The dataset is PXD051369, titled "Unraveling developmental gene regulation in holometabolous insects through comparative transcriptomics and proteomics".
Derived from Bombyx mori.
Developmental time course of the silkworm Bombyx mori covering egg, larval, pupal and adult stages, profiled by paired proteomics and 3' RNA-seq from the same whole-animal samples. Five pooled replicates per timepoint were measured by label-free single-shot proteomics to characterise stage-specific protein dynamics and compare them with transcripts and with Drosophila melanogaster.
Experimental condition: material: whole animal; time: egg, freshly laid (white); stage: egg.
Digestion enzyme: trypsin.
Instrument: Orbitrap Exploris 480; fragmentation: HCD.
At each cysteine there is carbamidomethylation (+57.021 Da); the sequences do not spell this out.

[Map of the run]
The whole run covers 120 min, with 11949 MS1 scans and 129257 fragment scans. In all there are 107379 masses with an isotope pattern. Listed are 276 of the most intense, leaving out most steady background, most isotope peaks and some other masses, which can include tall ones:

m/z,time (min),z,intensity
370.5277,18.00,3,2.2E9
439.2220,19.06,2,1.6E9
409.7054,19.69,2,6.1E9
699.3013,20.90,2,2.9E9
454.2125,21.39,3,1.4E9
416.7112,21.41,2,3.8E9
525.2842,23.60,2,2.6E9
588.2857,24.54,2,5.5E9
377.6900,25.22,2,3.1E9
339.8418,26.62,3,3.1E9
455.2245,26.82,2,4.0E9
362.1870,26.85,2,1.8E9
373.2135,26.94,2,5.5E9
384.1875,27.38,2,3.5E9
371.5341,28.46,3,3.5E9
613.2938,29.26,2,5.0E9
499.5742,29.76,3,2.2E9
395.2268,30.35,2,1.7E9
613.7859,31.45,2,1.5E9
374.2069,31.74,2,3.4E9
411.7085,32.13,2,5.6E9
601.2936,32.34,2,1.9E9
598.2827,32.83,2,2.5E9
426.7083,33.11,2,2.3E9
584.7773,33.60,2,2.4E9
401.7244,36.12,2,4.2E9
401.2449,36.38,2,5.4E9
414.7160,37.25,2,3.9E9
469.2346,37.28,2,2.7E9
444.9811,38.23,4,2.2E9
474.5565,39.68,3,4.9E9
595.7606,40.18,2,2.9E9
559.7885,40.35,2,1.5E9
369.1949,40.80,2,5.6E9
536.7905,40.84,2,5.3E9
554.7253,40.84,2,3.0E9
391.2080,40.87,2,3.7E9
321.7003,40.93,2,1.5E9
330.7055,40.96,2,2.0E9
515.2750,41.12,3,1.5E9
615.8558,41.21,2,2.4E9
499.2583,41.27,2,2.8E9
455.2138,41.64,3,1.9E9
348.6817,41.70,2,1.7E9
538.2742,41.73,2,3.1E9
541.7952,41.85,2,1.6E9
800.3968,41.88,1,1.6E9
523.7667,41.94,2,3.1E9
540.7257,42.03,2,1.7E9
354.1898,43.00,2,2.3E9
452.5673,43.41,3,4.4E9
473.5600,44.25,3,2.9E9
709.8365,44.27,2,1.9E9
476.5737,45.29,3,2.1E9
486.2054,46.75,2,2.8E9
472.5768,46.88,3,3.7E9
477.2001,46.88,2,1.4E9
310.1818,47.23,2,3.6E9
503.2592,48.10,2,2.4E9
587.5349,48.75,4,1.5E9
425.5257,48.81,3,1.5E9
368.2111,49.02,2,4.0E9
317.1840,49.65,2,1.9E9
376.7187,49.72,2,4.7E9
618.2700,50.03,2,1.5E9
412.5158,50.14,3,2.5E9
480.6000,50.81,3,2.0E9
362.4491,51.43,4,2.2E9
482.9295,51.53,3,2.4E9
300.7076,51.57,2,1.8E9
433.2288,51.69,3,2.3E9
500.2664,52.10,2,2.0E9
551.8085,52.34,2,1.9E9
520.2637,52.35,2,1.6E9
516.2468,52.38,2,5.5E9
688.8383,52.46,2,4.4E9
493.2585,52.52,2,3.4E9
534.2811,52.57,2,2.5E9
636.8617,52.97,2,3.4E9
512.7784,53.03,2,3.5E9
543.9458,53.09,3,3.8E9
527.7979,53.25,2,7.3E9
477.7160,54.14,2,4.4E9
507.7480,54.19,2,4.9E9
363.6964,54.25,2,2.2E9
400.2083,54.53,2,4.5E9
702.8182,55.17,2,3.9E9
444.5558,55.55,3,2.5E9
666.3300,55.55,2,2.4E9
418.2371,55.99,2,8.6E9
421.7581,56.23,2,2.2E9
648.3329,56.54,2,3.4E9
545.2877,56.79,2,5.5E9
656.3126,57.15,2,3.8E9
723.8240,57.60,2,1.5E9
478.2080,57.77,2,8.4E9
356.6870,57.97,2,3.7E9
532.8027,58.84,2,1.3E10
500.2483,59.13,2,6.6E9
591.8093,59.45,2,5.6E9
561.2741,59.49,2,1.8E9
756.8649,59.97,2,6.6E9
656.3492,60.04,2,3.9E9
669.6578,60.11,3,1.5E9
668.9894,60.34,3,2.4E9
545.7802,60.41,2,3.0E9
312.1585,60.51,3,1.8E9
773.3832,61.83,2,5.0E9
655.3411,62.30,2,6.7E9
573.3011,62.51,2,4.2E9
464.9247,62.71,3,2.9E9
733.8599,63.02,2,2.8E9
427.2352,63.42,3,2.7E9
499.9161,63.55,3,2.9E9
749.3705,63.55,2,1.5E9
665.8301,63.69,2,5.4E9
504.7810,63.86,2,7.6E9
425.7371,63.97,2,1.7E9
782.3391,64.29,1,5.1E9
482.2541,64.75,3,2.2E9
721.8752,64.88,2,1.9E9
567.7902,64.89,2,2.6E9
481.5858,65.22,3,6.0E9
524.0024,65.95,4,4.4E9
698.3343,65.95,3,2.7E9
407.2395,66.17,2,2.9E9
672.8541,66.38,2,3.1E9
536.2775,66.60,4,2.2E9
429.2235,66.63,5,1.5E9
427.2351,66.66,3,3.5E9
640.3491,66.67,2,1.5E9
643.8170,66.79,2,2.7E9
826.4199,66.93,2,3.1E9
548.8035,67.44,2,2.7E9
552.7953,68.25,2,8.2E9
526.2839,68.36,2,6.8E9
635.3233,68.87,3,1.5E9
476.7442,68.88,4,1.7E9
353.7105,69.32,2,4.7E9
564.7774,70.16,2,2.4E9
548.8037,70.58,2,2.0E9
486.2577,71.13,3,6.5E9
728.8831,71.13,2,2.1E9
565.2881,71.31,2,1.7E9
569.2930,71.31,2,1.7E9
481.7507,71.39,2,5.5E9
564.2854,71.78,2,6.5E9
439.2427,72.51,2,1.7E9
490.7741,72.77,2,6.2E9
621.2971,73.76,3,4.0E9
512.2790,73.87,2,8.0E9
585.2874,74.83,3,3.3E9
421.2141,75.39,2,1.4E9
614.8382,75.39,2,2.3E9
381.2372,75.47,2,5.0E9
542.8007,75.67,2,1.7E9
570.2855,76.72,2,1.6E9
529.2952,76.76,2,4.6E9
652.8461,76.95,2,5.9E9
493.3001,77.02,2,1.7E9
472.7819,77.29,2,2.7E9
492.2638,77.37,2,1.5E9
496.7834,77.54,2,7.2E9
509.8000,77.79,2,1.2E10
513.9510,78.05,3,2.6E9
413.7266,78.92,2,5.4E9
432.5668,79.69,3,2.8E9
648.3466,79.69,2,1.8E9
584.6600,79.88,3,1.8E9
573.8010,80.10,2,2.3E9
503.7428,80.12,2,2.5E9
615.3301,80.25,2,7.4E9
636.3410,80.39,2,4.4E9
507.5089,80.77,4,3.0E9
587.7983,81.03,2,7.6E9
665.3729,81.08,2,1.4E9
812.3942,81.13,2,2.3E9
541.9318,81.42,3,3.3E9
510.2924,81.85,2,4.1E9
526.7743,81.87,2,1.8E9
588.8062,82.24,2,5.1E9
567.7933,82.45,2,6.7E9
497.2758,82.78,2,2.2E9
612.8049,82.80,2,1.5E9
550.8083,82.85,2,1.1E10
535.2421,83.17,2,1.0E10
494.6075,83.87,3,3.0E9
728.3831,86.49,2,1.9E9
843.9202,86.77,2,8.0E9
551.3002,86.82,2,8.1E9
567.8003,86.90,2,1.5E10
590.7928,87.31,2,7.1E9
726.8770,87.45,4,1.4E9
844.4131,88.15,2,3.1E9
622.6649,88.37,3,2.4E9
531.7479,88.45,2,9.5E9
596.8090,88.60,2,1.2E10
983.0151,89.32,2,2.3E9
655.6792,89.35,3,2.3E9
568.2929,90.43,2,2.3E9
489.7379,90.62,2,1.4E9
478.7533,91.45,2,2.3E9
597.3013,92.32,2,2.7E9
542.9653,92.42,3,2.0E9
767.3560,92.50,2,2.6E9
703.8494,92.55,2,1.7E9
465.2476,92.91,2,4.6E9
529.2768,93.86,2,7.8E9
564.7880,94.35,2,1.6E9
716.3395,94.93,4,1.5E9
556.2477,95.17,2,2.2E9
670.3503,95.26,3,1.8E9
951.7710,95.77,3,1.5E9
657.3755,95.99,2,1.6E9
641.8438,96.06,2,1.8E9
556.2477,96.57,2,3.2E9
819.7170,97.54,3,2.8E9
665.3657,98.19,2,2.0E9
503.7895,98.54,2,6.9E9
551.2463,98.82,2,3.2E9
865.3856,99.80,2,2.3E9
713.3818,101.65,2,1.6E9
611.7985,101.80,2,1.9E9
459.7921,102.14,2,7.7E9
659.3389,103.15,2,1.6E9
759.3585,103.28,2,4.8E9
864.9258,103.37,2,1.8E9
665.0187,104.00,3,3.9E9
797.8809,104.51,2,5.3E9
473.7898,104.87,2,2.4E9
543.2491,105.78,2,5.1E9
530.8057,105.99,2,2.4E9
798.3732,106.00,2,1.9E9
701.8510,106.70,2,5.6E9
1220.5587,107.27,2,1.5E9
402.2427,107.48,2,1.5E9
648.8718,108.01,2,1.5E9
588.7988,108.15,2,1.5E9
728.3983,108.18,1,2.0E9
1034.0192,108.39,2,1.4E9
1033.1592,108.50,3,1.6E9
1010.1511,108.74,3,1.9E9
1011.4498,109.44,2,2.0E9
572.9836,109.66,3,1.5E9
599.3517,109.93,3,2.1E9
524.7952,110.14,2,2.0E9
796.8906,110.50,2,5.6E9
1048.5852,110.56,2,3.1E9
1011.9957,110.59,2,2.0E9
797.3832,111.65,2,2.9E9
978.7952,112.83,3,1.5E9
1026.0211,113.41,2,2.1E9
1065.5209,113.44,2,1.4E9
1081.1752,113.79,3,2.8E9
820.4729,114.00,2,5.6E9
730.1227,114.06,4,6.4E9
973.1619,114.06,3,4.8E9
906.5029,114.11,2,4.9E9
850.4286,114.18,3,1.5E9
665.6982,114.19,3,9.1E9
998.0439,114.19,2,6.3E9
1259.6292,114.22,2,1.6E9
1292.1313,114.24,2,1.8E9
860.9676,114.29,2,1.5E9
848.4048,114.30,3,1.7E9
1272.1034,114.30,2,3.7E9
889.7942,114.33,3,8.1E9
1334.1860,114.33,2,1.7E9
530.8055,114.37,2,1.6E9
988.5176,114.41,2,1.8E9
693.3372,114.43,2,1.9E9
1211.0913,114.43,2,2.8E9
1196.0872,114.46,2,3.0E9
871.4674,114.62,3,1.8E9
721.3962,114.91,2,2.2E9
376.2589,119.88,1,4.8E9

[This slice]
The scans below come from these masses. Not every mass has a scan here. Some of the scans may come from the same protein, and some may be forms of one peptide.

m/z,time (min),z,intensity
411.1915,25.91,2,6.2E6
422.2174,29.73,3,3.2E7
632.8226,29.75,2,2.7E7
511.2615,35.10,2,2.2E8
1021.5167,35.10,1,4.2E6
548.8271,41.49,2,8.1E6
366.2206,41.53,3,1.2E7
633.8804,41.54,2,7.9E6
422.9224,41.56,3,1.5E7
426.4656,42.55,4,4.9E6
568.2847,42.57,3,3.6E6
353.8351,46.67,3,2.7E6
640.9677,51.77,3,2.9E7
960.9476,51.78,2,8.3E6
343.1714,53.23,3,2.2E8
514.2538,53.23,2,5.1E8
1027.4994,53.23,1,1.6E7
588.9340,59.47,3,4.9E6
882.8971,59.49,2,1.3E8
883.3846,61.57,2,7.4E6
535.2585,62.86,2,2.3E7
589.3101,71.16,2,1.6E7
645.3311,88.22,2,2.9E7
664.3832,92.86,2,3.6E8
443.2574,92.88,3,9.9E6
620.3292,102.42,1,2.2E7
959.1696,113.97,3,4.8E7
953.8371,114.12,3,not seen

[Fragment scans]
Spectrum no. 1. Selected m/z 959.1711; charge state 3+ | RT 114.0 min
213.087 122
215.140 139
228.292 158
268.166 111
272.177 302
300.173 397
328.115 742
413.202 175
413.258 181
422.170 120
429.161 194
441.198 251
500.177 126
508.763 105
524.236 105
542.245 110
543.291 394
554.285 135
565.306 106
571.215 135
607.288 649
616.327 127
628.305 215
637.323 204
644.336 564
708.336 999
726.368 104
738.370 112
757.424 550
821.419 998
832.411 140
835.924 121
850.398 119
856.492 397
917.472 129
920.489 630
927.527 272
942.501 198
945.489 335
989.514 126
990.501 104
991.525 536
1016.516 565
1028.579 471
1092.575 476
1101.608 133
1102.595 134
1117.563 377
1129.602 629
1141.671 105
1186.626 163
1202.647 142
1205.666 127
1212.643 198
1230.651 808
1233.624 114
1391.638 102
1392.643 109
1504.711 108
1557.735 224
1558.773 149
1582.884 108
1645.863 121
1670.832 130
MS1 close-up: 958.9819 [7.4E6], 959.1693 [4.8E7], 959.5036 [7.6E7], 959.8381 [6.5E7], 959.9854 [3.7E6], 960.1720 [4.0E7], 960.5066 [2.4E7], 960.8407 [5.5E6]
Top hit: LRDQDFGLALTPDDLLTAVITPTM(ox)SR
Confidence: very strong
Alternative assignments: n/a
Source protein: Heat shock protein hsp20.1 (Hsp20.1, Q5R1P6)
Assigned peaks:
213.087,internal PD
215.140,internal LT
328.115,internal PDD
429.161,internal TPDD
441.198,internal PDDL
508.763,b9(2+)
543.291,y5-64
554.285,internal PDDLL
565.306,b10(2+)
607.288,y5
628.305,b5
644.336,y6-64
708.336,y6
757.424,y7-64
821.419,y7
835.924,b15(2+)
856.492,y8-64
920.489,y8
927.527,y9-64
945.489,b8
991.525,y9
1016.516,b9
1028.579,y10-64
1092.575,y10
1101.608,a10
1129.602,b10
1205.666,y11
1212.643,b11-18
1230.651,b11
1645.863,y15
1670.832,b15

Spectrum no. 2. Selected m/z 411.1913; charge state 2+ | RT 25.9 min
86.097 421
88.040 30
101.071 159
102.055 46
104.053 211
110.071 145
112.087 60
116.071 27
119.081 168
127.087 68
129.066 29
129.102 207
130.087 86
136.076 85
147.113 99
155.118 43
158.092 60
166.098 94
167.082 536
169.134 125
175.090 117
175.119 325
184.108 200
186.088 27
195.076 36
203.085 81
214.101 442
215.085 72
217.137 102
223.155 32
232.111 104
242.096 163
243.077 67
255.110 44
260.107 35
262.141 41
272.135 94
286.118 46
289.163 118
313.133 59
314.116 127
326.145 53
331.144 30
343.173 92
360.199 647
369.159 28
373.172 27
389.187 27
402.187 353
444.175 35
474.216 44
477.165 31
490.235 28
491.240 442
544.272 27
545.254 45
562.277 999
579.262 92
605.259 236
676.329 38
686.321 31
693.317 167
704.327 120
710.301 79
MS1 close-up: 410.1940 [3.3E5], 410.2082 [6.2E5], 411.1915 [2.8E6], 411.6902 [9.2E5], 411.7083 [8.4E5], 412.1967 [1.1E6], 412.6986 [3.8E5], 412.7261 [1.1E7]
Top hit: QMAMANR
Confidence: very strong
Alternative assignments: n/a
Source protein: Heat shock protein hsp20.1 (Hsp20.1, Q5R1P6)
Assigned peaks:
101.071,a1
104.053,immonium M
112.087,immonium R-17
158.092,y1-17
175.090,internal MA-28
175.119,y1
186.088,internal AN
203.085,internal MA
232.111,a2
242.096,b2-18
243.077,b2-17
260.107,b2
272.135,y2-17
289.163,y2
313.133,b3-18
314.116,b3-17
331.144,b3
343.173,y3-17
360.199,y3
402.187,p-18(2+)
444.175,b4-18
474.216,y4-17
491.240,y4
545.254,y5-17
562.277,y5
693.317,y6

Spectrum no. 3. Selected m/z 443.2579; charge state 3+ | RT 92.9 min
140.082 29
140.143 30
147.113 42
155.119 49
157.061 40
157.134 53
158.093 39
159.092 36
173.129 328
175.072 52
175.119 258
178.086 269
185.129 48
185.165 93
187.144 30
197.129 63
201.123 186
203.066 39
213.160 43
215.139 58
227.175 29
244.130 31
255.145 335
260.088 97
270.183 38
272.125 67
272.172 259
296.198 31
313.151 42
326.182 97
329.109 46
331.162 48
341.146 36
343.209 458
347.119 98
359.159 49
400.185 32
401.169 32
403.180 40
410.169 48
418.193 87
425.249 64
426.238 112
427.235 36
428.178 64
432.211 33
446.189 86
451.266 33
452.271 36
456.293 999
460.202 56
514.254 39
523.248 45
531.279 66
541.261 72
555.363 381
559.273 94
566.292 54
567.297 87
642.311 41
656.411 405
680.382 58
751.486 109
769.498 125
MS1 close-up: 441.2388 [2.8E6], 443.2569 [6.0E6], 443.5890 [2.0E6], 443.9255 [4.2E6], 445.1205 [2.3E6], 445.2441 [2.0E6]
Top hit: LSSDGVLTVIAPR
Confidence: very strong
Alternative assignments: n/a
Source protein: Heat shock protein hsp20.1 (Hsp20.1, Q5R1P6)
Assigned peaks:
157.061,internal SS-18
157.134,internal IA-28
158.093,y1-17
173.129,a2
175.072,internal SS
175.119,y1
185.129,internal IA
185.165,internal VL-28
187.144,internal LT-28
197.129,internal LT-18
201.123,b2
203.066,internal SD
213.160,internal VL
215.139,internal LT
255.145,y2-17
260.088,internal SDG
270.183,internal GVL
272.125,internal DGV
272.172,y2
326.182,y3-17
343.209,y3
347.119,internal SSDG
359.159,internal SDGV
403.180,b4
432.211,a5
456.293,y4
460.202,b5
531.279,a6
541.261,b6-18
555.363,y5
559.273,b6
656.411,y6
751.486,y7-18
769.498,y7

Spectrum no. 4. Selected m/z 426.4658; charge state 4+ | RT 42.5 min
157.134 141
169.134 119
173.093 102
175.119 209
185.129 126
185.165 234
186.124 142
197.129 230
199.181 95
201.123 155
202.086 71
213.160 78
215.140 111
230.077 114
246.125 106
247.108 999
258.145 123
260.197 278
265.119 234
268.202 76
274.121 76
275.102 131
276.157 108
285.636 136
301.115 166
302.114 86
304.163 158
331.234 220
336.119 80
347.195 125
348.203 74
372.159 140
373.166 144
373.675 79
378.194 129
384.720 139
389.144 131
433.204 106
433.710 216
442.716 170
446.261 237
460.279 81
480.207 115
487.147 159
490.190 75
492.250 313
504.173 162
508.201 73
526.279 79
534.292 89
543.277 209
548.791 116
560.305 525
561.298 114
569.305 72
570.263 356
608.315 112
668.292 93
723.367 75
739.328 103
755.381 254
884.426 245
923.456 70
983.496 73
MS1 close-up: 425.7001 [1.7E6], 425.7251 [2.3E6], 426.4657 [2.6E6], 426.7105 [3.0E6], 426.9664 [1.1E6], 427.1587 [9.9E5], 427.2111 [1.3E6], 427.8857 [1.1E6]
Top hit: TADGYVIVEGKHEER
Confidence: very strong
Alternative assignments: n/a
Source protein: Heat shock protein hsp20.1 (Hsp20.1, Q5R1P6)
Assigned peaks:
173.093,b2
175.119,y1
285.636,y4(2+)
304.163,y2
336.119,internal DGY
378.194,y6(2+)
433.204,y3
433.710,y7-18(2+)
442.716,y7(2+)
480.207,a5
490.190,b5-18
492.250,y8(2+)
508.201,b5
548.791,y9(2+)
570.263,y4
755.381,y6
884.426,y7
983.496,y8

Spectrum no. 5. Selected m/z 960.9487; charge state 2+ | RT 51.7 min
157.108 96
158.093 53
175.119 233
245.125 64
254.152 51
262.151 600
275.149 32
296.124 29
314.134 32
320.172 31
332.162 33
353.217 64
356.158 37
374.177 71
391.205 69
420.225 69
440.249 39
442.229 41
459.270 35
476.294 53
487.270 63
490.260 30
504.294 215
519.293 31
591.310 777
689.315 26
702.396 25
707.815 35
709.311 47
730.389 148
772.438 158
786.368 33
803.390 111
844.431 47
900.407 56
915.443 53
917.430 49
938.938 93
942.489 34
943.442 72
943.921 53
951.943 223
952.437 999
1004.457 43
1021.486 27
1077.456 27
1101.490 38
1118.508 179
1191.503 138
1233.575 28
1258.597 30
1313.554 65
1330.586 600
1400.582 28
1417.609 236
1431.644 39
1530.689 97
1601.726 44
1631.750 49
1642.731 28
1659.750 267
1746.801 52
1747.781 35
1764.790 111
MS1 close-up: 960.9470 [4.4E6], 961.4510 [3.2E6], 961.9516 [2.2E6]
Top hit: RYALPENCNPDTVESR
Confidence: very strong
Alternative assignments: n/a
Source protein: Heat shock protein hsp20.1 (Hsp20.1, Q5R1P6)
Assigned peaks:
157.108,y1-18
158.093,y1-17
175.119,y1
245.125,y2-17
262.151,y2
296.124,internal PDT-18
314.134,internal PDT
320.172,b2
374.177,b3-17
391.205,b3
487.270,b4-17
490.260,y4
504.294,b4
591.310,y5
689.315,y6-17
702.396,a6
707.815,b12-17(2+)
709.311,y12(2+)
730.389,b6
786.368,y7-17
803.390,y7
844.431,b7
900.407,y8-17
917.430,y8
951.943,p-18(2+)
952.437,p-17(2+)
1004.457,b8
1077.456,y9
1101.490,b9-17
1118.508,b9
1191.503,y10
1313.554,b11-17
1330.586,b11
1400.582,y12-17
1417.609,y12
1431.644,b12
1530.689,b13
1601.726,y14
1631.750,a14
1642.731,b14-17
1659.750,b14
1746.801,b15
1747.781,y15-17
1764.790,y15

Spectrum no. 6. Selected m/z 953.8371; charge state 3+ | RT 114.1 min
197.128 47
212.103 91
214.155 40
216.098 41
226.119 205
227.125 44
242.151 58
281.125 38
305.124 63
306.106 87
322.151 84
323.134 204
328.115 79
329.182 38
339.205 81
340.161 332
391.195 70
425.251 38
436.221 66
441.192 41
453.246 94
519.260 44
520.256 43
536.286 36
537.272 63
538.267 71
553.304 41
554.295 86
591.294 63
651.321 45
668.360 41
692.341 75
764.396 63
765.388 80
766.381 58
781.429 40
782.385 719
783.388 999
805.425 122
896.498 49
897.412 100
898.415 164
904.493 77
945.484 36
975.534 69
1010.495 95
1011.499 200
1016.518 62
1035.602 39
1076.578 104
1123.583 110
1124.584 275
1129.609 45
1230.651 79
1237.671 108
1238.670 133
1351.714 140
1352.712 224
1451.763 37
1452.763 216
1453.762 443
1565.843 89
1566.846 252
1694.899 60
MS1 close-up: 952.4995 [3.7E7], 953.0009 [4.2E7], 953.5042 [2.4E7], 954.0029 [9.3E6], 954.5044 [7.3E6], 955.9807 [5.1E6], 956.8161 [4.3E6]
Compared with scan 1, this peptide measures about 16.00 Da lighter. The peaks in common include that scan's b8, b9, b10 and b11. Shifted by that mass: scan 1's y5 to 591.294, y6 to 692.341, y7 to 805.425, y8 to 904.493, y9 to 975.534.
Top hit: LRDQDFGLALTPDDLLTAVITPTMSR
Confidence: strong
Alternative assignments: n/a
Source protein: Heat shock protein hsp20.1 (Hsp20.1, Q5R1P6)
Assigned peaks:
591.294,y5
692.341,y6
805.425,y7
904.493,y8
945.484,b8
975.534,y9
1016.518,b9
1076.578,y10
1129.609,b10
1230.651,b11

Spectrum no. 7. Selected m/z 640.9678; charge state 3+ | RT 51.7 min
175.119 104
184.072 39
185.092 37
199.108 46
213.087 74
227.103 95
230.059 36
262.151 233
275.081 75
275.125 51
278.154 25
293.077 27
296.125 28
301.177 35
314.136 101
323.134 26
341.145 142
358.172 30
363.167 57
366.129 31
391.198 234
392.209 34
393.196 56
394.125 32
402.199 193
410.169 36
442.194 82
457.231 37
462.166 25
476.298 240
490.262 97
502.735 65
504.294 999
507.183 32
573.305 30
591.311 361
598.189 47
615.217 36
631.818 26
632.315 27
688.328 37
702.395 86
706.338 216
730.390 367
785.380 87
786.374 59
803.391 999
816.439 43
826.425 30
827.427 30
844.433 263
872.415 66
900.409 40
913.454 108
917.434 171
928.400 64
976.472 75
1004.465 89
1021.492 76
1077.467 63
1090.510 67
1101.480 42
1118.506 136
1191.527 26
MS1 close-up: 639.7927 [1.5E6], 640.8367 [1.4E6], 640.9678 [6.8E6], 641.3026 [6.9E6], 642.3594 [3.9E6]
The same neutral mass as scan 5, in a different charge state and at about the same time. Recurring here: scan 5's b9, y1, y2, y4, y5, y7, y8 and y9.
Top hit: RYALPENCNPDTVESR
Confidence: very strong
Alternative assignments: n/a
Source protein: Heat shock protein hsp20.1 (Hsp20.1, Q5R1P6)
Assigned peaks:
175.119,y1
185.092,internal PD-28
199.108,internal PE-28
213.087,internal PD
227.103,internal PE
262.151,y2
275.081,internal NC
296.125,internal PDT-18
301.177,b5(2+)
314.136,internal PDT
323.134,internal PEN-18
341.145,internal PEN
391.198,y3
393.196,y7-18(2+)
402.199,y7(2+)
476.298,a4
490.262,y4
502.735,b8(2+)
504.294,b4
573.305,y5-18
591.311,y5
615.217,internal PENCN
688.328,y6-18
702.395,a6
706.338,y6
730.390,b6
785.380,y7-18
803.391,y7
816.439,a7
826.425,b7-18
827.427,b7-18 M+1
844.433,b7
900.409,y8-17
917.434,y8
976.472,a8
1004.465,b8
1077.467,y9
1090.510,a9
1101.480,b9-17
1118.506,b9

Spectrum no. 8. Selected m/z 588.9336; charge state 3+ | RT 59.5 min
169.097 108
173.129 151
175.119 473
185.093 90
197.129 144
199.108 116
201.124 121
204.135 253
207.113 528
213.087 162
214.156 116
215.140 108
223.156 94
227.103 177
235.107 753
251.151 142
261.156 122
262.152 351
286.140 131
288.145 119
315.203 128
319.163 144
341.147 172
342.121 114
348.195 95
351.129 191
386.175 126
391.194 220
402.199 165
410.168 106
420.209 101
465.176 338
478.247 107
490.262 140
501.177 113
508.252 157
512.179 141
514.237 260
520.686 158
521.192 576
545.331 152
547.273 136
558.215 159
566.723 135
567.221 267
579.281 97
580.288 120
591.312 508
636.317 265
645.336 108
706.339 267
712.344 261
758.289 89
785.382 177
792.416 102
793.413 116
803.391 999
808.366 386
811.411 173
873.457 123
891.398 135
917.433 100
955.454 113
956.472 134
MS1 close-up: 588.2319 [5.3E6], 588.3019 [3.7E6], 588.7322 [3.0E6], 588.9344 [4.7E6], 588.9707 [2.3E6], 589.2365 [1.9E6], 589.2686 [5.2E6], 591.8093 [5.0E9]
Against scan 7, the neutral mass is about 156.10 Da lighter. The peaks in common include that scan's y2, y3, y4, y5, y6, y7, y7(2+) and y8. Shifted by that mass: scan 7's b4 to 348.195 (b3 here).
Top hit: YALPENCNPDTVESR
Confidence: very strong
Alternative assignments: n/a
Source protein: Heat shock protein hsp20.1 (Hsp20.1, Q5R1P6)
Assigned peaks:
175.119,y1
207.113,a2
235.107,b2
262.152,y2
341.147,internal PEN
348.195,b3
391.194,y3
402.199,y7(2+)
490.262,y4
501.177,internal PENC
591.312,y5
706.339,y6
785.382,y7-18
803.391,y7
917.433,y8
Likely interfering peptide: HLEQFGVM(ox)GDSATAMR (3+), giving b2 251.151, y4 478.247, b4 508.252, y6 636.317, b6 712.344, y8 808.366, b7 811.411

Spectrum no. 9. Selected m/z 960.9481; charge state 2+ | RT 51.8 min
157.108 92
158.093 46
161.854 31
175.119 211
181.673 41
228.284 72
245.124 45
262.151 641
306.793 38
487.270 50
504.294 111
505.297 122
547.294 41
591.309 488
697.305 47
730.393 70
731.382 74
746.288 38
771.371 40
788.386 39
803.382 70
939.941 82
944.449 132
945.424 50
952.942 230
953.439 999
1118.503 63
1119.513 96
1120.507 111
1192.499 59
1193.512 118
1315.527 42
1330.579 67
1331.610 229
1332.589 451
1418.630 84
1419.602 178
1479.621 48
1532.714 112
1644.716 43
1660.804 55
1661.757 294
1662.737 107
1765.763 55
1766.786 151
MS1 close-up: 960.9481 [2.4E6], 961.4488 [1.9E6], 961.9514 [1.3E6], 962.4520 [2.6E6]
The same neutral mass as scan 7, at another charge and at about the same time. Recurring here: that scan's b4, b6, b9, y1, y2, y5 and y7.
Top hit: RYALPENCNPDTVESR
Confidence: strong
Alternative assignments: n/a
Source protein: Heat shock protein hsp20.1 (Hsp20.1, Q5R1P6)
Assigned peaks:
157.108,y1-18
158.093,y1-17
175.119,y1
245.124,y2-17
262.151,y2
487.270,b4-17
504.294,b4
591.309,y5
730.393,b6
803.382,y7
1118.503,b9
1330.579,b11

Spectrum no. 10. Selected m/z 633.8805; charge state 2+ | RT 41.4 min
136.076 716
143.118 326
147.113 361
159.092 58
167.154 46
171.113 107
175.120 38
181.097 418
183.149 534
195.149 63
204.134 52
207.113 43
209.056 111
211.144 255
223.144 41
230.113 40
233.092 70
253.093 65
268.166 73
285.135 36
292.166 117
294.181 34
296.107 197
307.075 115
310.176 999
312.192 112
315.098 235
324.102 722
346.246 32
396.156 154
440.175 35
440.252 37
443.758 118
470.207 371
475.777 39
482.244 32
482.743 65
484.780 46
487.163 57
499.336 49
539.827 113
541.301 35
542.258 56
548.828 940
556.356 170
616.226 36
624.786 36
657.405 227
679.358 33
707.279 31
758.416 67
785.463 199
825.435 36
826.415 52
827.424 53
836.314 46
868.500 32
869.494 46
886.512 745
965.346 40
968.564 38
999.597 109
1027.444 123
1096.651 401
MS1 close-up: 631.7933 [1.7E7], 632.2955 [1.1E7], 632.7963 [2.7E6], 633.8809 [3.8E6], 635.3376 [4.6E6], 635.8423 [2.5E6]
Top hit: AVPITQTGPVRK
Confidence: very strong
Alternative assignments: n/a
Source protein: Heat shock protein hsp20.1 (Hsp20.1, Q5R1P6)
Assigned peaks:
143.118,a2
147.113,y1
171.113,b2
268.166,b3
294.181,internal PIT-18
312.192,internal PIT
440.252,internal PITQ
443.758,y8(2+)
499.336,y4
539.827,y10-18(2+)
541.301,internal PITQT
548.828,y10(2+)
556.356,y5
657.405,y6
785.463,y7
868.500,y8-18
886.512,y8
999.597,y9
1096.651,y10

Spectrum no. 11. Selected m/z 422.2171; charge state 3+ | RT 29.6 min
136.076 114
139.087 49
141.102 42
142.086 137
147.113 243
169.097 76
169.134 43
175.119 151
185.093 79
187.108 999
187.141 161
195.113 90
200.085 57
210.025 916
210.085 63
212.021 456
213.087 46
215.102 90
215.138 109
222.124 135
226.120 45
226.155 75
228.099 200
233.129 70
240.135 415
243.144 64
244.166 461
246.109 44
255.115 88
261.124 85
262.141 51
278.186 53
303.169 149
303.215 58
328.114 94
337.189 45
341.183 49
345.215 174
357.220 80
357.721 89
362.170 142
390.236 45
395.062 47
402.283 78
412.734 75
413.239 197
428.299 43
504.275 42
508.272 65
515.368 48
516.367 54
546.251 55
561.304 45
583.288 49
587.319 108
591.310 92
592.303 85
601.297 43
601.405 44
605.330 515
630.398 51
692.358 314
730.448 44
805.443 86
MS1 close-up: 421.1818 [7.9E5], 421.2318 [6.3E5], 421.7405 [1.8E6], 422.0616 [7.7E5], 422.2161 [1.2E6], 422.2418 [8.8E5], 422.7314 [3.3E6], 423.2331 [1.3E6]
Top hit: DVGSTITSNKDK
Confidence: very strong
Alternative assignments: n/a
Source protein: Heat shock protein hsp20.1 (Hsp20.1, Q5R1P6)
Assigned peaks:
147.113,y1
187.108,a2
215.102,b2
228.099,internal GST-18
246.109,internal GST
262.141,y2
390.236,y3
504.275,y4
591.310,y5
692.358,y6
805.443,y7

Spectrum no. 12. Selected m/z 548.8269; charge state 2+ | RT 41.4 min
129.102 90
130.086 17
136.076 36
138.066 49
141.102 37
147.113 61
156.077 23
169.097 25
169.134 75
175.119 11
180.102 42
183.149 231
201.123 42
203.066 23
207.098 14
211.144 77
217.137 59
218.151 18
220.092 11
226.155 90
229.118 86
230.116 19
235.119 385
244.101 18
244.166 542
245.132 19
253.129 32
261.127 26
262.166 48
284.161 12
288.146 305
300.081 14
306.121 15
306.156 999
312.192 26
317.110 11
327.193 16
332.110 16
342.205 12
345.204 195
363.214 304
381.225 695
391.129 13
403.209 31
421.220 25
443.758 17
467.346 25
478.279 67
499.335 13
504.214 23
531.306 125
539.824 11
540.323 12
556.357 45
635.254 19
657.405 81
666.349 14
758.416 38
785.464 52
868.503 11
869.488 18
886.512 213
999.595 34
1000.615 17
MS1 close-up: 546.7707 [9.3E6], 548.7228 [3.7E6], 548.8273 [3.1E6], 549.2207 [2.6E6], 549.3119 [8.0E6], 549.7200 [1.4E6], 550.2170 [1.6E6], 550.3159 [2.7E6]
Relative to scan 10, the neutral mass is about 170.11 Da lighter. Recurring here: scan 10's y1, y4, y5, y6, y7, y8, y8(2+) and y9.
Top hit: PITQTGPVRK
Confidence: very strong
Alternative assignments: n/a
Source protein: Heat shock protein hsp20.1 (Hsp20.1, Q5R1P6)
Assigned peaks:
129.102,y1-18
130.086,y1-17
147.113,y1
183.149,a2
211.144,b2
312.192,b3
443.758,y8(2+)
499.335,y4
539.824,p-18(2+)
540.323,p-18(2+) M+1
556.357,y5
657.405,y6
785.464,y7
868.503,y8-18
869.488,y8-17
886.512,y8
999.595,y9

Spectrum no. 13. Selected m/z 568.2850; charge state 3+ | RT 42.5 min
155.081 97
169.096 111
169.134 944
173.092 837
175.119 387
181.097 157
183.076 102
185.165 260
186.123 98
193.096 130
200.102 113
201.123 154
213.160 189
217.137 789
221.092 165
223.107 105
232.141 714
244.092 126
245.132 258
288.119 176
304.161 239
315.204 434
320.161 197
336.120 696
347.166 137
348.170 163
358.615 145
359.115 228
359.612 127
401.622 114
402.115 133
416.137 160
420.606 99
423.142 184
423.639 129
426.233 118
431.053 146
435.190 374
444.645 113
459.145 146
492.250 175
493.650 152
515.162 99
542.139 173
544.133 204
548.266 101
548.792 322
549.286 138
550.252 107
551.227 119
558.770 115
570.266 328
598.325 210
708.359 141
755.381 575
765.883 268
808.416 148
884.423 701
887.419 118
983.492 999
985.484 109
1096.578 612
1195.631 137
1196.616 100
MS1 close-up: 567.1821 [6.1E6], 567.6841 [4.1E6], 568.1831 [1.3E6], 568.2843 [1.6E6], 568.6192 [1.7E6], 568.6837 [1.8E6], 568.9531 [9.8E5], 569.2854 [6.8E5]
The same neutral mass as scan 4, at another charge and at about the same time. The peaks in common include scan 4's y1, y2, y4, y6, y7, y8, y8(2+) and y9(2+).
Top hit: TADGYVIVEGKHEER
Confidence: very strong
Alternative assignments: n/a
Source protein: Heat shock protein hsp20.1 (Hsp20.1, Q5R1P6)
Assigned peaks:
155.081,b2-18
173.092,b2
175.119,y1
244.092,internal ADG
288.119,b3
304.161,y2
320.161,internal GYV
336.120,internal DGY
435.190,internal DGYV
492.250,y8(2+)
548.792,y9(2+)
570.266,y4
598.325,y10(2+)
755.381,y6
765.883,y13(2+)
884.423,y7
983.492,y8
1096.578,y9

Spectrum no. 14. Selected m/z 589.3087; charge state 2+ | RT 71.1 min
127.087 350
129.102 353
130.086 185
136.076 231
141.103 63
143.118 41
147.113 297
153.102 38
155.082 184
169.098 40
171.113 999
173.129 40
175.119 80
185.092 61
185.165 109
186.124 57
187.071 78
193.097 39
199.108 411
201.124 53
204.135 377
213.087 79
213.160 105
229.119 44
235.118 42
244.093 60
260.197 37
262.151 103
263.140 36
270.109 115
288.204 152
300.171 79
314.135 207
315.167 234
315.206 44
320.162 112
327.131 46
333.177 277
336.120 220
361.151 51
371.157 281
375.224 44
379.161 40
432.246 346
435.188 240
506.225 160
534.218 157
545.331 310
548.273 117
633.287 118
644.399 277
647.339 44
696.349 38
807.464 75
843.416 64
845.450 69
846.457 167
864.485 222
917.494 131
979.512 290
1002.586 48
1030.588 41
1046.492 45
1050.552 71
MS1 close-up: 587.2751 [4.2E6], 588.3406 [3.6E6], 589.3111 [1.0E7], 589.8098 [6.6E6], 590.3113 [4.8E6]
Top hit: (+26)-TADGYVIVEGK
Confidence: strong
Alternative assignments: n/a
Source protein: Heat shock protein hsp20.1 (Hsp20.1, Q5R1P6)
Assigned peaks:
129.102,y1-18
130.086,y1-17
136.076,immonium Y
147.113,y1
171.113,a2
185.165,internal VI-28
186.124,y2-18
187.071,internal AD
199.108,b2
201.124,internal VE-28
204.135,y2
213.160,internal VI
229.119,internal VE
244.093,internal ADG
263.140,internal YV
314.135,b3
315.167,y3-18
320.162,internal GYV
333.177,y3
336.120,internal DGY
371.157,b4
432.246,y4
435.188,internal DGYV
506.225,a5
534.218,b5
545.331,y5
633.287,b6
644.399,y6
807.464,y7
845.450,b8
864.485,y8
979.512,y9
1050.552,y10

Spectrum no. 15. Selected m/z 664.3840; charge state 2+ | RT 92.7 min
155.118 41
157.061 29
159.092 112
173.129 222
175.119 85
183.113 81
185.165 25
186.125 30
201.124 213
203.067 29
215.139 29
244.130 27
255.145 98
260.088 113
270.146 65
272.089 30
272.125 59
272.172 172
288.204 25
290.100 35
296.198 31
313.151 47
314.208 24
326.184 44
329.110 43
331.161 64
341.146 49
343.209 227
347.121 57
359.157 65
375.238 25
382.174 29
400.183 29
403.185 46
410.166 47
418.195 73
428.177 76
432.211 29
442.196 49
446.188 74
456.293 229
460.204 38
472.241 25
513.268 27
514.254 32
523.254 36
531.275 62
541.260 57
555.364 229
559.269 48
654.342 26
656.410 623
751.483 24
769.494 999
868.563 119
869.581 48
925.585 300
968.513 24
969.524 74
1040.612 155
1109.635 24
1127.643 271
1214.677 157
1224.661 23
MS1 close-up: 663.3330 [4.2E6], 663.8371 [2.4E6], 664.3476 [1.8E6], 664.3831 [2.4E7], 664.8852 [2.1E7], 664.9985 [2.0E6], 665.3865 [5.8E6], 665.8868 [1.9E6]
Same neutral mass as scan 3, in a different charge state and at about the same time. Shared peaks include that scan's b6, y1, y2, y3, y4, y5, y6 and y7.
Top hit: LSSDGVLTVIAPR
Confidence: very strong
Alternative assignments: n/a
Source protein: Heat shock protein hsp20.1 (Hsp20.1, Q5R1P6)
Assigned peaks:
173.129,a2
175.119,y1
183.113,b2-18
201.124,b2
203.067,internal SD
215.139,internal LT
255.145,y2-17
260.088,internal SDG
270.146,b3-18
272.089,internal SSD-18
272.125,internal DGV
272.172,y2
290.100,internal SSD
296.198,internal VLT-18
314.208,internal VLT
326.184,y3-17
343.209,y3
347.121,internal SSDG
359.157,internal SDGV
403.185,b4
432.211,a5
442.196,b5-18
456.293,y4
460.204,b5
531.275,a6
541.260,b6-18
555.364,y5
559.269,b6
654.342,b7-18
656.410,y6
751.483,y7-18
769.494,y7
868.563,y8
925.585,y9
1040.612,y10
1109.635,y11-18
1127.643,y11
1214.677,y12

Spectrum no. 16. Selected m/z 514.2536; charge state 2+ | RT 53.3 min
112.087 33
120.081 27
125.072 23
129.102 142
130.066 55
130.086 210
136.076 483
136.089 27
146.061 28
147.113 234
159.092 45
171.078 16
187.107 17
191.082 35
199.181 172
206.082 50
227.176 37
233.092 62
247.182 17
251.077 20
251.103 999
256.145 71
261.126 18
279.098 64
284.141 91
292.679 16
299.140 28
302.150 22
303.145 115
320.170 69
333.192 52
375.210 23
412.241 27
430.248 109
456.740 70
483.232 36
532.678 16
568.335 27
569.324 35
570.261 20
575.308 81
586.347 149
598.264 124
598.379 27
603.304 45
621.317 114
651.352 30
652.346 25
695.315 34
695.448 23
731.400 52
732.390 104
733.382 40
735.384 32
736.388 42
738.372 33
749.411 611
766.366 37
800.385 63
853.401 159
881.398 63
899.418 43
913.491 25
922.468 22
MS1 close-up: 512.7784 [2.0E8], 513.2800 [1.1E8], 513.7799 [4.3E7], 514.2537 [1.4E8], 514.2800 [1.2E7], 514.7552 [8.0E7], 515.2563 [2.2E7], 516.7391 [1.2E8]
Top hit: DYYRPWK
Confidence: very strong
Alternative assignments: n/a
Source protein: Heat shock protein hsp20.1 (Hsp20.1, Q5R1P6)
Assigned peaks:
112.087,immonium R-17
129.102,y1-18
130.086,y1-17
136.076,immonium Y
147.113,y1
159.092,immonium W
251.103,a2
256.145,internal PW-28
279.098,b2
284.141,internal PW
320.170,internal YR
333.192,y2
375.210,y5(2+)
430.248,y3
456.740,y6(2+)
568.335,y4-18
569.324,y4-17
586.347,y4
598.264,b4
603.304,internal YRPW
695.315,b5
732.390,y5-17
749.411,y5
853.401,a6
881.398,b6

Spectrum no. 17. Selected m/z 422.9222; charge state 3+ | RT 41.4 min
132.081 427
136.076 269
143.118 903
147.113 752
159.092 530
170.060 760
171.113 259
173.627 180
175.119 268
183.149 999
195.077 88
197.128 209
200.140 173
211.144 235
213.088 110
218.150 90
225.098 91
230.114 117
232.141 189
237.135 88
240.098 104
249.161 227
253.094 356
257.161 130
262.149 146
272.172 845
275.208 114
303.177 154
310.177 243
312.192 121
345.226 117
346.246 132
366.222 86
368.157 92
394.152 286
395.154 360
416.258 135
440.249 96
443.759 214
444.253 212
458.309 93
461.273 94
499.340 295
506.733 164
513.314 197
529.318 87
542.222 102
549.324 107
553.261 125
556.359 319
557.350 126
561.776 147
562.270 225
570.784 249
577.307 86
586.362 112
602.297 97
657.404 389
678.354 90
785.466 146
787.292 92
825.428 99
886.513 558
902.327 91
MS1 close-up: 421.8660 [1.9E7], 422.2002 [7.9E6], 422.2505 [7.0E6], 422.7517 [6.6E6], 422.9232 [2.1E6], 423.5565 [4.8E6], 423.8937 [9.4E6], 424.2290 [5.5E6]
The same neutral mass as scan 10, in a different charge state and at about the same time. Shared peaks include scan 10's b2, y1, y4, y5, y6, y7, y8 and y8(2+).
Top hit: AVPITQTGPVRK
Confidence: very strong
Alternative assignments: n/a
Source protein: Heat shock protein hsp20.1 (Hsp20.1, Q5R1P6)
Assigned peaks:
143.118,a2
147.113,y1
171.113,b2
312.192,internal PIT
366.222,y10(3+)
440.249,internal PITQ
443.759,y8(2+)
499.340,y4
556.359,y5
657.404,y6
785.466,y7
886.513,y8

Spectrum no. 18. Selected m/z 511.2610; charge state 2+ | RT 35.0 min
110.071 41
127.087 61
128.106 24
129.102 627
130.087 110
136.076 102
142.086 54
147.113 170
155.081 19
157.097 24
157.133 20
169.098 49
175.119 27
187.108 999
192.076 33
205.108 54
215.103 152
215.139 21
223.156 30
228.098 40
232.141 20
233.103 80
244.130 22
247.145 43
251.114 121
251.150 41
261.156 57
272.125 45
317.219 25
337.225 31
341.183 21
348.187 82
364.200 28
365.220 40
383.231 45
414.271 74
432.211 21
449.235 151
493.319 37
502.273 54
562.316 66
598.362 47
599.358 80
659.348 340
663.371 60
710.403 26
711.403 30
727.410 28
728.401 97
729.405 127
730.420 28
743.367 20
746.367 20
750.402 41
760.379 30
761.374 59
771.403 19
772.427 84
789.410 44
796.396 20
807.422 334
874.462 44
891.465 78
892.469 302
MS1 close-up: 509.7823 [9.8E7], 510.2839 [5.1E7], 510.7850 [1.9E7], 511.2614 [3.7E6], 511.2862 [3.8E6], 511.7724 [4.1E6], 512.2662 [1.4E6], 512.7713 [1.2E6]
Against scan 11, this peptide measures about 243.12 Da lighter. The peaks in common include scan 11's b2 and y1. Shifted by that mass: that scan's y4 to 261.156 (y2 here), y5 to 348.187 (y3 here), y6 to 449.235 (y4 here), y7 to 562.316 (y5 here).
Top hit: DVGSTITSNK
Confidence: very strong
Alternative assignments: n/a
Source protein: Heat shock protein hsp20.1 (Hsp20.1, Q5R1P6)
Assigned peaks:
129.102,y1-18
130.087,y1-17
147.113,y1
157.097,internal VG
187.108,a2
215.103,b2
215.139,internal TI
244.130,a3
261.156,y2
272.125,b3
348.187,y3
432.211,y4-17
449.235,y4
562.316,y5
663.371,y6
743.367,b8-18
750.402,y7
761.374,b8
789.410,y8-18
807.422,y8

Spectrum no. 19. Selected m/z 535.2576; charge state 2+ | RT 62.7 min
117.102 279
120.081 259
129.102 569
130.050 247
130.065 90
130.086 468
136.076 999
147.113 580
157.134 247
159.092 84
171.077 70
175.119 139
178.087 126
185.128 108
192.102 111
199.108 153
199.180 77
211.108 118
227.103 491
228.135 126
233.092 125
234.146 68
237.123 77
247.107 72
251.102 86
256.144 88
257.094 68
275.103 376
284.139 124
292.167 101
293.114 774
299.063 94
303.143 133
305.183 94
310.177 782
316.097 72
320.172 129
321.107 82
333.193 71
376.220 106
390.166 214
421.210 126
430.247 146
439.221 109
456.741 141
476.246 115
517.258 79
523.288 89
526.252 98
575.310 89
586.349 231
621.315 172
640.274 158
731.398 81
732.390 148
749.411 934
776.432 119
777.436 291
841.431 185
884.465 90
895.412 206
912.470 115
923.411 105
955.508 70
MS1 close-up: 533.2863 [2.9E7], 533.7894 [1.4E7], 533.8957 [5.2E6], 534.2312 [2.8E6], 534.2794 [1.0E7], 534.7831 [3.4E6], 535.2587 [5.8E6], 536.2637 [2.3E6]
Against scan 16, this peptide measures about 42.01 Da heavier. Shared peaks include that scan's y1, y2, y3, y4, y5 and y6(2+). Shifted by that mass: scan 16's b2 to 321.107, b4 to 640.274, b6 to 923.411.
Top hit: (ac)-DYYRPWK
Confidence: strong
Alternative assignments: n/a
Source protein: Heat shock protein hsp20.1 (Hsp20.1, Q5R1P6)
Assigned peaks:
129.102,y1-18
130.050,a1
130.086,y1-17
136.076,immonium Y
147.113,y1
159.092,immonium W
256.144,internal PW-28
284.139,internal PW
293.114,a2
320.172,internal YR
321.107,b2
333.193,y2
430.247,y3
456.741,y6(2+)
526.252,p-18(2+)
586.349,y4
640.274,b4
732.390,y5-17
749.411,y5
895.412,a6
912.470,y6
923.411,b6

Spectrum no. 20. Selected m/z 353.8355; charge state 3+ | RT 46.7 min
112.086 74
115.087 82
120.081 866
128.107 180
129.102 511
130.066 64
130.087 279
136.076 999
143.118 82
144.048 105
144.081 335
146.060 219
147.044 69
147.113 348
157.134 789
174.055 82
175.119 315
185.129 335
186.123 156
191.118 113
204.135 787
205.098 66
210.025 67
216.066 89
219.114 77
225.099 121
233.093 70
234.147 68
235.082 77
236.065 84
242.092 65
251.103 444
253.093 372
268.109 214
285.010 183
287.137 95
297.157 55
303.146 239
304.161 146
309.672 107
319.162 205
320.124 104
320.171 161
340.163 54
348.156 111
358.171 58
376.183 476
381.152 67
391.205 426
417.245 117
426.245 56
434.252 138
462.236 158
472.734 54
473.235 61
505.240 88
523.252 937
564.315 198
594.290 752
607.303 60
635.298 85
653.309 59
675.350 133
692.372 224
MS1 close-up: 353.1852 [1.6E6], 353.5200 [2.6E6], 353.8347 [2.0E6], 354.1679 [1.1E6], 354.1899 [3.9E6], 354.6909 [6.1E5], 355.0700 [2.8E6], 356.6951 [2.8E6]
Compared with scan 16, this peptide measures about 31.99 Da heavier. Recurring here: that scan's y1. Moved by the same mass, divided by the ion's charge: that scan's y3 to 462.236, y5(2+) to 391.205, y6(2+) to 472.734.
Top hit: DYYRPW(diox)K
Confidence: moderate
Alternative assignments: n/a
Source protein: Heat shock protein hsp20.1 (Hsp20.1, Q5R1P6), if the peptide is right
Assigned peaks:
112.086,immonium R-17
129.102,y1-18
130.087,y1-17
136.076,immonium Y
147.113,y1
251.103,a2
309.672,y4(2+)
391.205,y5(2+)
462.236,y3
472.734,y6(2+)
473.235,y6(2+) M+1
635.298,internal YRPW(diox)

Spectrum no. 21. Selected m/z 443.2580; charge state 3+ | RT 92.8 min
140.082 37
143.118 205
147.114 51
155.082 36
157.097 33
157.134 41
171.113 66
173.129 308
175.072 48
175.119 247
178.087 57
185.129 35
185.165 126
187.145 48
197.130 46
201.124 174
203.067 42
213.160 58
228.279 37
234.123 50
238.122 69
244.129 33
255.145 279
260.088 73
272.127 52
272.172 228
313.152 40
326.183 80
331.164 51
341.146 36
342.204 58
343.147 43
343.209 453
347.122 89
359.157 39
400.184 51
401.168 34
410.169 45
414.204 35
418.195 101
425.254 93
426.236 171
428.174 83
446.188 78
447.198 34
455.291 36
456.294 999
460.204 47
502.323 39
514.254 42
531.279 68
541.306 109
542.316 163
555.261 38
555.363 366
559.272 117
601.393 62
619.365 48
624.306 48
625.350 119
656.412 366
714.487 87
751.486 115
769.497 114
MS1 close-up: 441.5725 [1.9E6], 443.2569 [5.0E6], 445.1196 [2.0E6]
The same precursor as scan 3 and at about the same time. Shared peaks include that scan's b6, y1, y2, y3, y4, y5, y6 and y7.
Top hit: LSSDGVLTVIAPR
Confidence: very strong
Alternative assignments: n/a
Source protein: Heat shock protein hsp20.1 (Hsp20.1, Q5R1P6)
Assigned peaks:
157.097,internal GV
157.134,internal IA-28
173.129,a2
175.072,internal SS
175.119,y1
185.129,internal IA
185.165,internal VL-28
201.124,b2
203.067,internal SD
213.160,internal VL
255.145,y2-17
260.088,internal SDG
272.127,internal DGV
272.172,y2
326.183,y3-17
343.209,y3
347.122,internal SSDG
359.157,internal SDGV
456.294,y4
460.204,b5
531.279,a6
555.363,y5
559.272,b6
656.412,y6
751.486,y7-18
769.497,y7

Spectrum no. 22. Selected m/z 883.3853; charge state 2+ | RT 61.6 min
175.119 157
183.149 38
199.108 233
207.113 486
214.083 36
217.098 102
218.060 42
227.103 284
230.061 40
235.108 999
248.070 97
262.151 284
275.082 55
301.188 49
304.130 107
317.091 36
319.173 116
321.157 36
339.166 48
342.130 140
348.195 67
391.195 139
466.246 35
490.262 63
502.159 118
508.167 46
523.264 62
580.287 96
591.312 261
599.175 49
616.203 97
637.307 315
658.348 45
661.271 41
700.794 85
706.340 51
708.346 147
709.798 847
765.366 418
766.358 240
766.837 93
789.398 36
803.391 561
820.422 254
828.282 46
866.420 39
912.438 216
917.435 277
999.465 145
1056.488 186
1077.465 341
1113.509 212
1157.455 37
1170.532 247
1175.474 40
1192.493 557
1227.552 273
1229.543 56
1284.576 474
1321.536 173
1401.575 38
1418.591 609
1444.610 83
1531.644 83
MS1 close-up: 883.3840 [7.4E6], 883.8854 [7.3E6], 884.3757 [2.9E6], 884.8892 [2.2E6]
Compared with scan 8, this peptide measures about 0.98 Da heavier. Recurring here: scan 8's y1, y2, y3, y4, y5, y6, y7 and y8.
Top hit: YALPEN(deam)CNPDTVESR
Confidence: very strong
Alternative assignments: n/a
Source protein: Heat shock protein hsp20.1 (Hsp20.1, Q5R1P6)
Assigned peaks:
175.119,y1
199.108,internal PE-28
207.113,a2
217.098,b2-18
227.103,internal PE
235.108,b2
262.151,y2
275.082,internal CN
342.130,internal PEN(deam)
348.195,b3
391.195,y3
490.262,y4
502.159,internal PEN(deam)C
591.312,y5
616.203,internal PEN(deam)CN
661.271,y11(2+)
700.794,y12-18(2+)
706.340,y6
709.798,y12(2+)
803.391,y7
917.435,y8
1077.465,y9
1157.455,b10-18
1175.474,b10
1192.493,y10
1321.536,y11
1418.591,y12

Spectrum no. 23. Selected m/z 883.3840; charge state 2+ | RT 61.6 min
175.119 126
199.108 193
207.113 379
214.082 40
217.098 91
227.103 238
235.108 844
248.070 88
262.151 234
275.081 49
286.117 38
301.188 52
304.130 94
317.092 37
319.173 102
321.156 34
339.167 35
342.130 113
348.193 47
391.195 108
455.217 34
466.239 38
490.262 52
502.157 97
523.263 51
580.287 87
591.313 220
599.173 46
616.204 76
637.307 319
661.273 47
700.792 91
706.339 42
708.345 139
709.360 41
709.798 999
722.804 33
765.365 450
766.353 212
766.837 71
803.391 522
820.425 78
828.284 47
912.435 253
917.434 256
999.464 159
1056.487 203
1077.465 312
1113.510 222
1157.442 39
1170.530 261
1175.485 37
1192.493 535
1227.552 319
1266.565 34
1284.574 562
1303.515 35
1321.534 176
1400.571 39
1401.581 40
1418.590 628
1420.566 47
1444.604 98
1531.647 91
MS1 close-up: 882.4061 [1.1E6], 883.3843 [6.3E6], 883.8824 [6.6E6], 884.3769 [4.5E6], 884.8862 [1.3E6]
Same precursor as scan 22 and at about the same time. Shared peaks include scan 22's y7, y8, y9, y10, y11, y11(2+), y12 and y12(2+).
Top hit: YALPEN(deam)CNPDTVESR
Confidence: strong
Alternative assignments: n/a
Source protein: Heat shock protein hsp20.1 (Hsp20.1, Q5R1P6)
Assigned peaks:
175.119,y1
199.108,internal PE-28
207.113,a2
217.098,b2-18
227.103,internal PE
235.108,b2
262.151,y2
275.081,internal CN
342.130,internal PEN(deam)
348.193,b3
391.195,y3
455.217,internal LPEN(deam)
490.262,y4
591.313,y5
616.204,internal PEN(deam)CN
661.273,y11(2+)
700.792,y12-18(2+)
706.339,y6
709.798,y12(2+)
803.391,y7
917.434,y8
1077.465,y9
1192.493,y10
1303.515,y11-18
1321.534,y11
1400.571,y12-18
1401.581,y12-18 M+1
1418.590,y12

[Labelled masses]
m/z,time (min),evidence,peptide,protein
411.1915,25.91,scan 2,QMAMANR,Hsp20.1
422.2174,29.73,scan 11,DVGSTITSNKDK,Hsp20.1
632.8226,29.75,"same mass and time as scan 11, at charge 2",DVGSTITSNKDK,Hsp20.1
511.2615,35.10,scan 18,DVGSTITSNK,Hsp20.1
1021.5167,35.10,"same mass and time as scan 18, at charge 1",DVGSTITSNK,Hsp20.1
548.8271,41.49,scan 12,PITQTGPVRK,Hsp20.1
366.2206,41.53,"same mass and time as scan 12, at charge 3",PITQTGPVRK,Hsp20.1
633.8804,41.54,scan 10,AVPITQTGPVRK,Hsp20.1
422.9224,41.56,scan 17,AVPITQTGPVRK,Hsp20.1
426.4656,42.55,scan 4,TADGYVIVEGKHEER,Hsp20.1
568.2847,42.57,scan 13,TADGYVIVEGKHEER,Hsp20.1
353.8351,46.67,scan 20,DYYRPW(diox)K (uncertain),"Hsp20.1, if the peptide is right"
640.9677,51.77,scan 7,RYALPENCNPDTVESR,Hsp20.1
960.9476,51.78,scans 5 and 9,RYALPENCNPDTVESR,Hsp20.1
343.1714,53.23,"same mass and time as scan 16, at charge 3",DYYRPWK,Hsp20.1
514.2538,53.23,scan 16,DYYRPWK,Hsp20.1
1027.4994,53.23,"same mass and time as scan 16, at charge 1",DYYRPWK,Hsp20.1
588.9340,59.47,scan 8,YALPENCNPDTVESR,Hsp20.1
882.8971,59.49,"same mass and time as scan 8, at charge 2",YALPENCNPDTVESR,Hsp20.1
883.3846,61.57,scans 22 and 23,YALPEN(deam)CNPDTVESR,Hsp20.1
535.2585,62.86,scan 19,(ac)-DYYRPWK,Hsp20.1
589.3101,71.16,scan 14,(+26)-TADGYVIVEGK,Hsp20.1
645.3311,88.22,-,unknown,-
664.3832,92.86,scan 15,LSSDGVLTVIAPR,Hsp20.1
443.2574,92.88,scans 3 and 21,LSSDGVLTVIAPR,Hsp20.1
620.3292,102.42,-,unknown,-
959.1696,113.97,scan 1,LRDQDFGLALTPDDLLTAVITPTM(ox)SR,Hsp20.1
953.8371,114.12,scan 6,LRDQDFGLALTPDDLLTAVITPTMSR,Hsp20.1

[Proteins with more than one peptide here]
- Scans 1, 2, 3, 4, 5, 6, 7, 8, 9, 10, 11, 12, 13, 14, 15, 16, 17, 18, 19, 21, 22 and 23: 12 peptides of Heat shock protein hsp20.1 (Hsp20.1, Q5R1P6). These scans cover residues 15-66, 85-99, 113-141 and 151-162 of its 178 residues. Scan 20 may belong here too.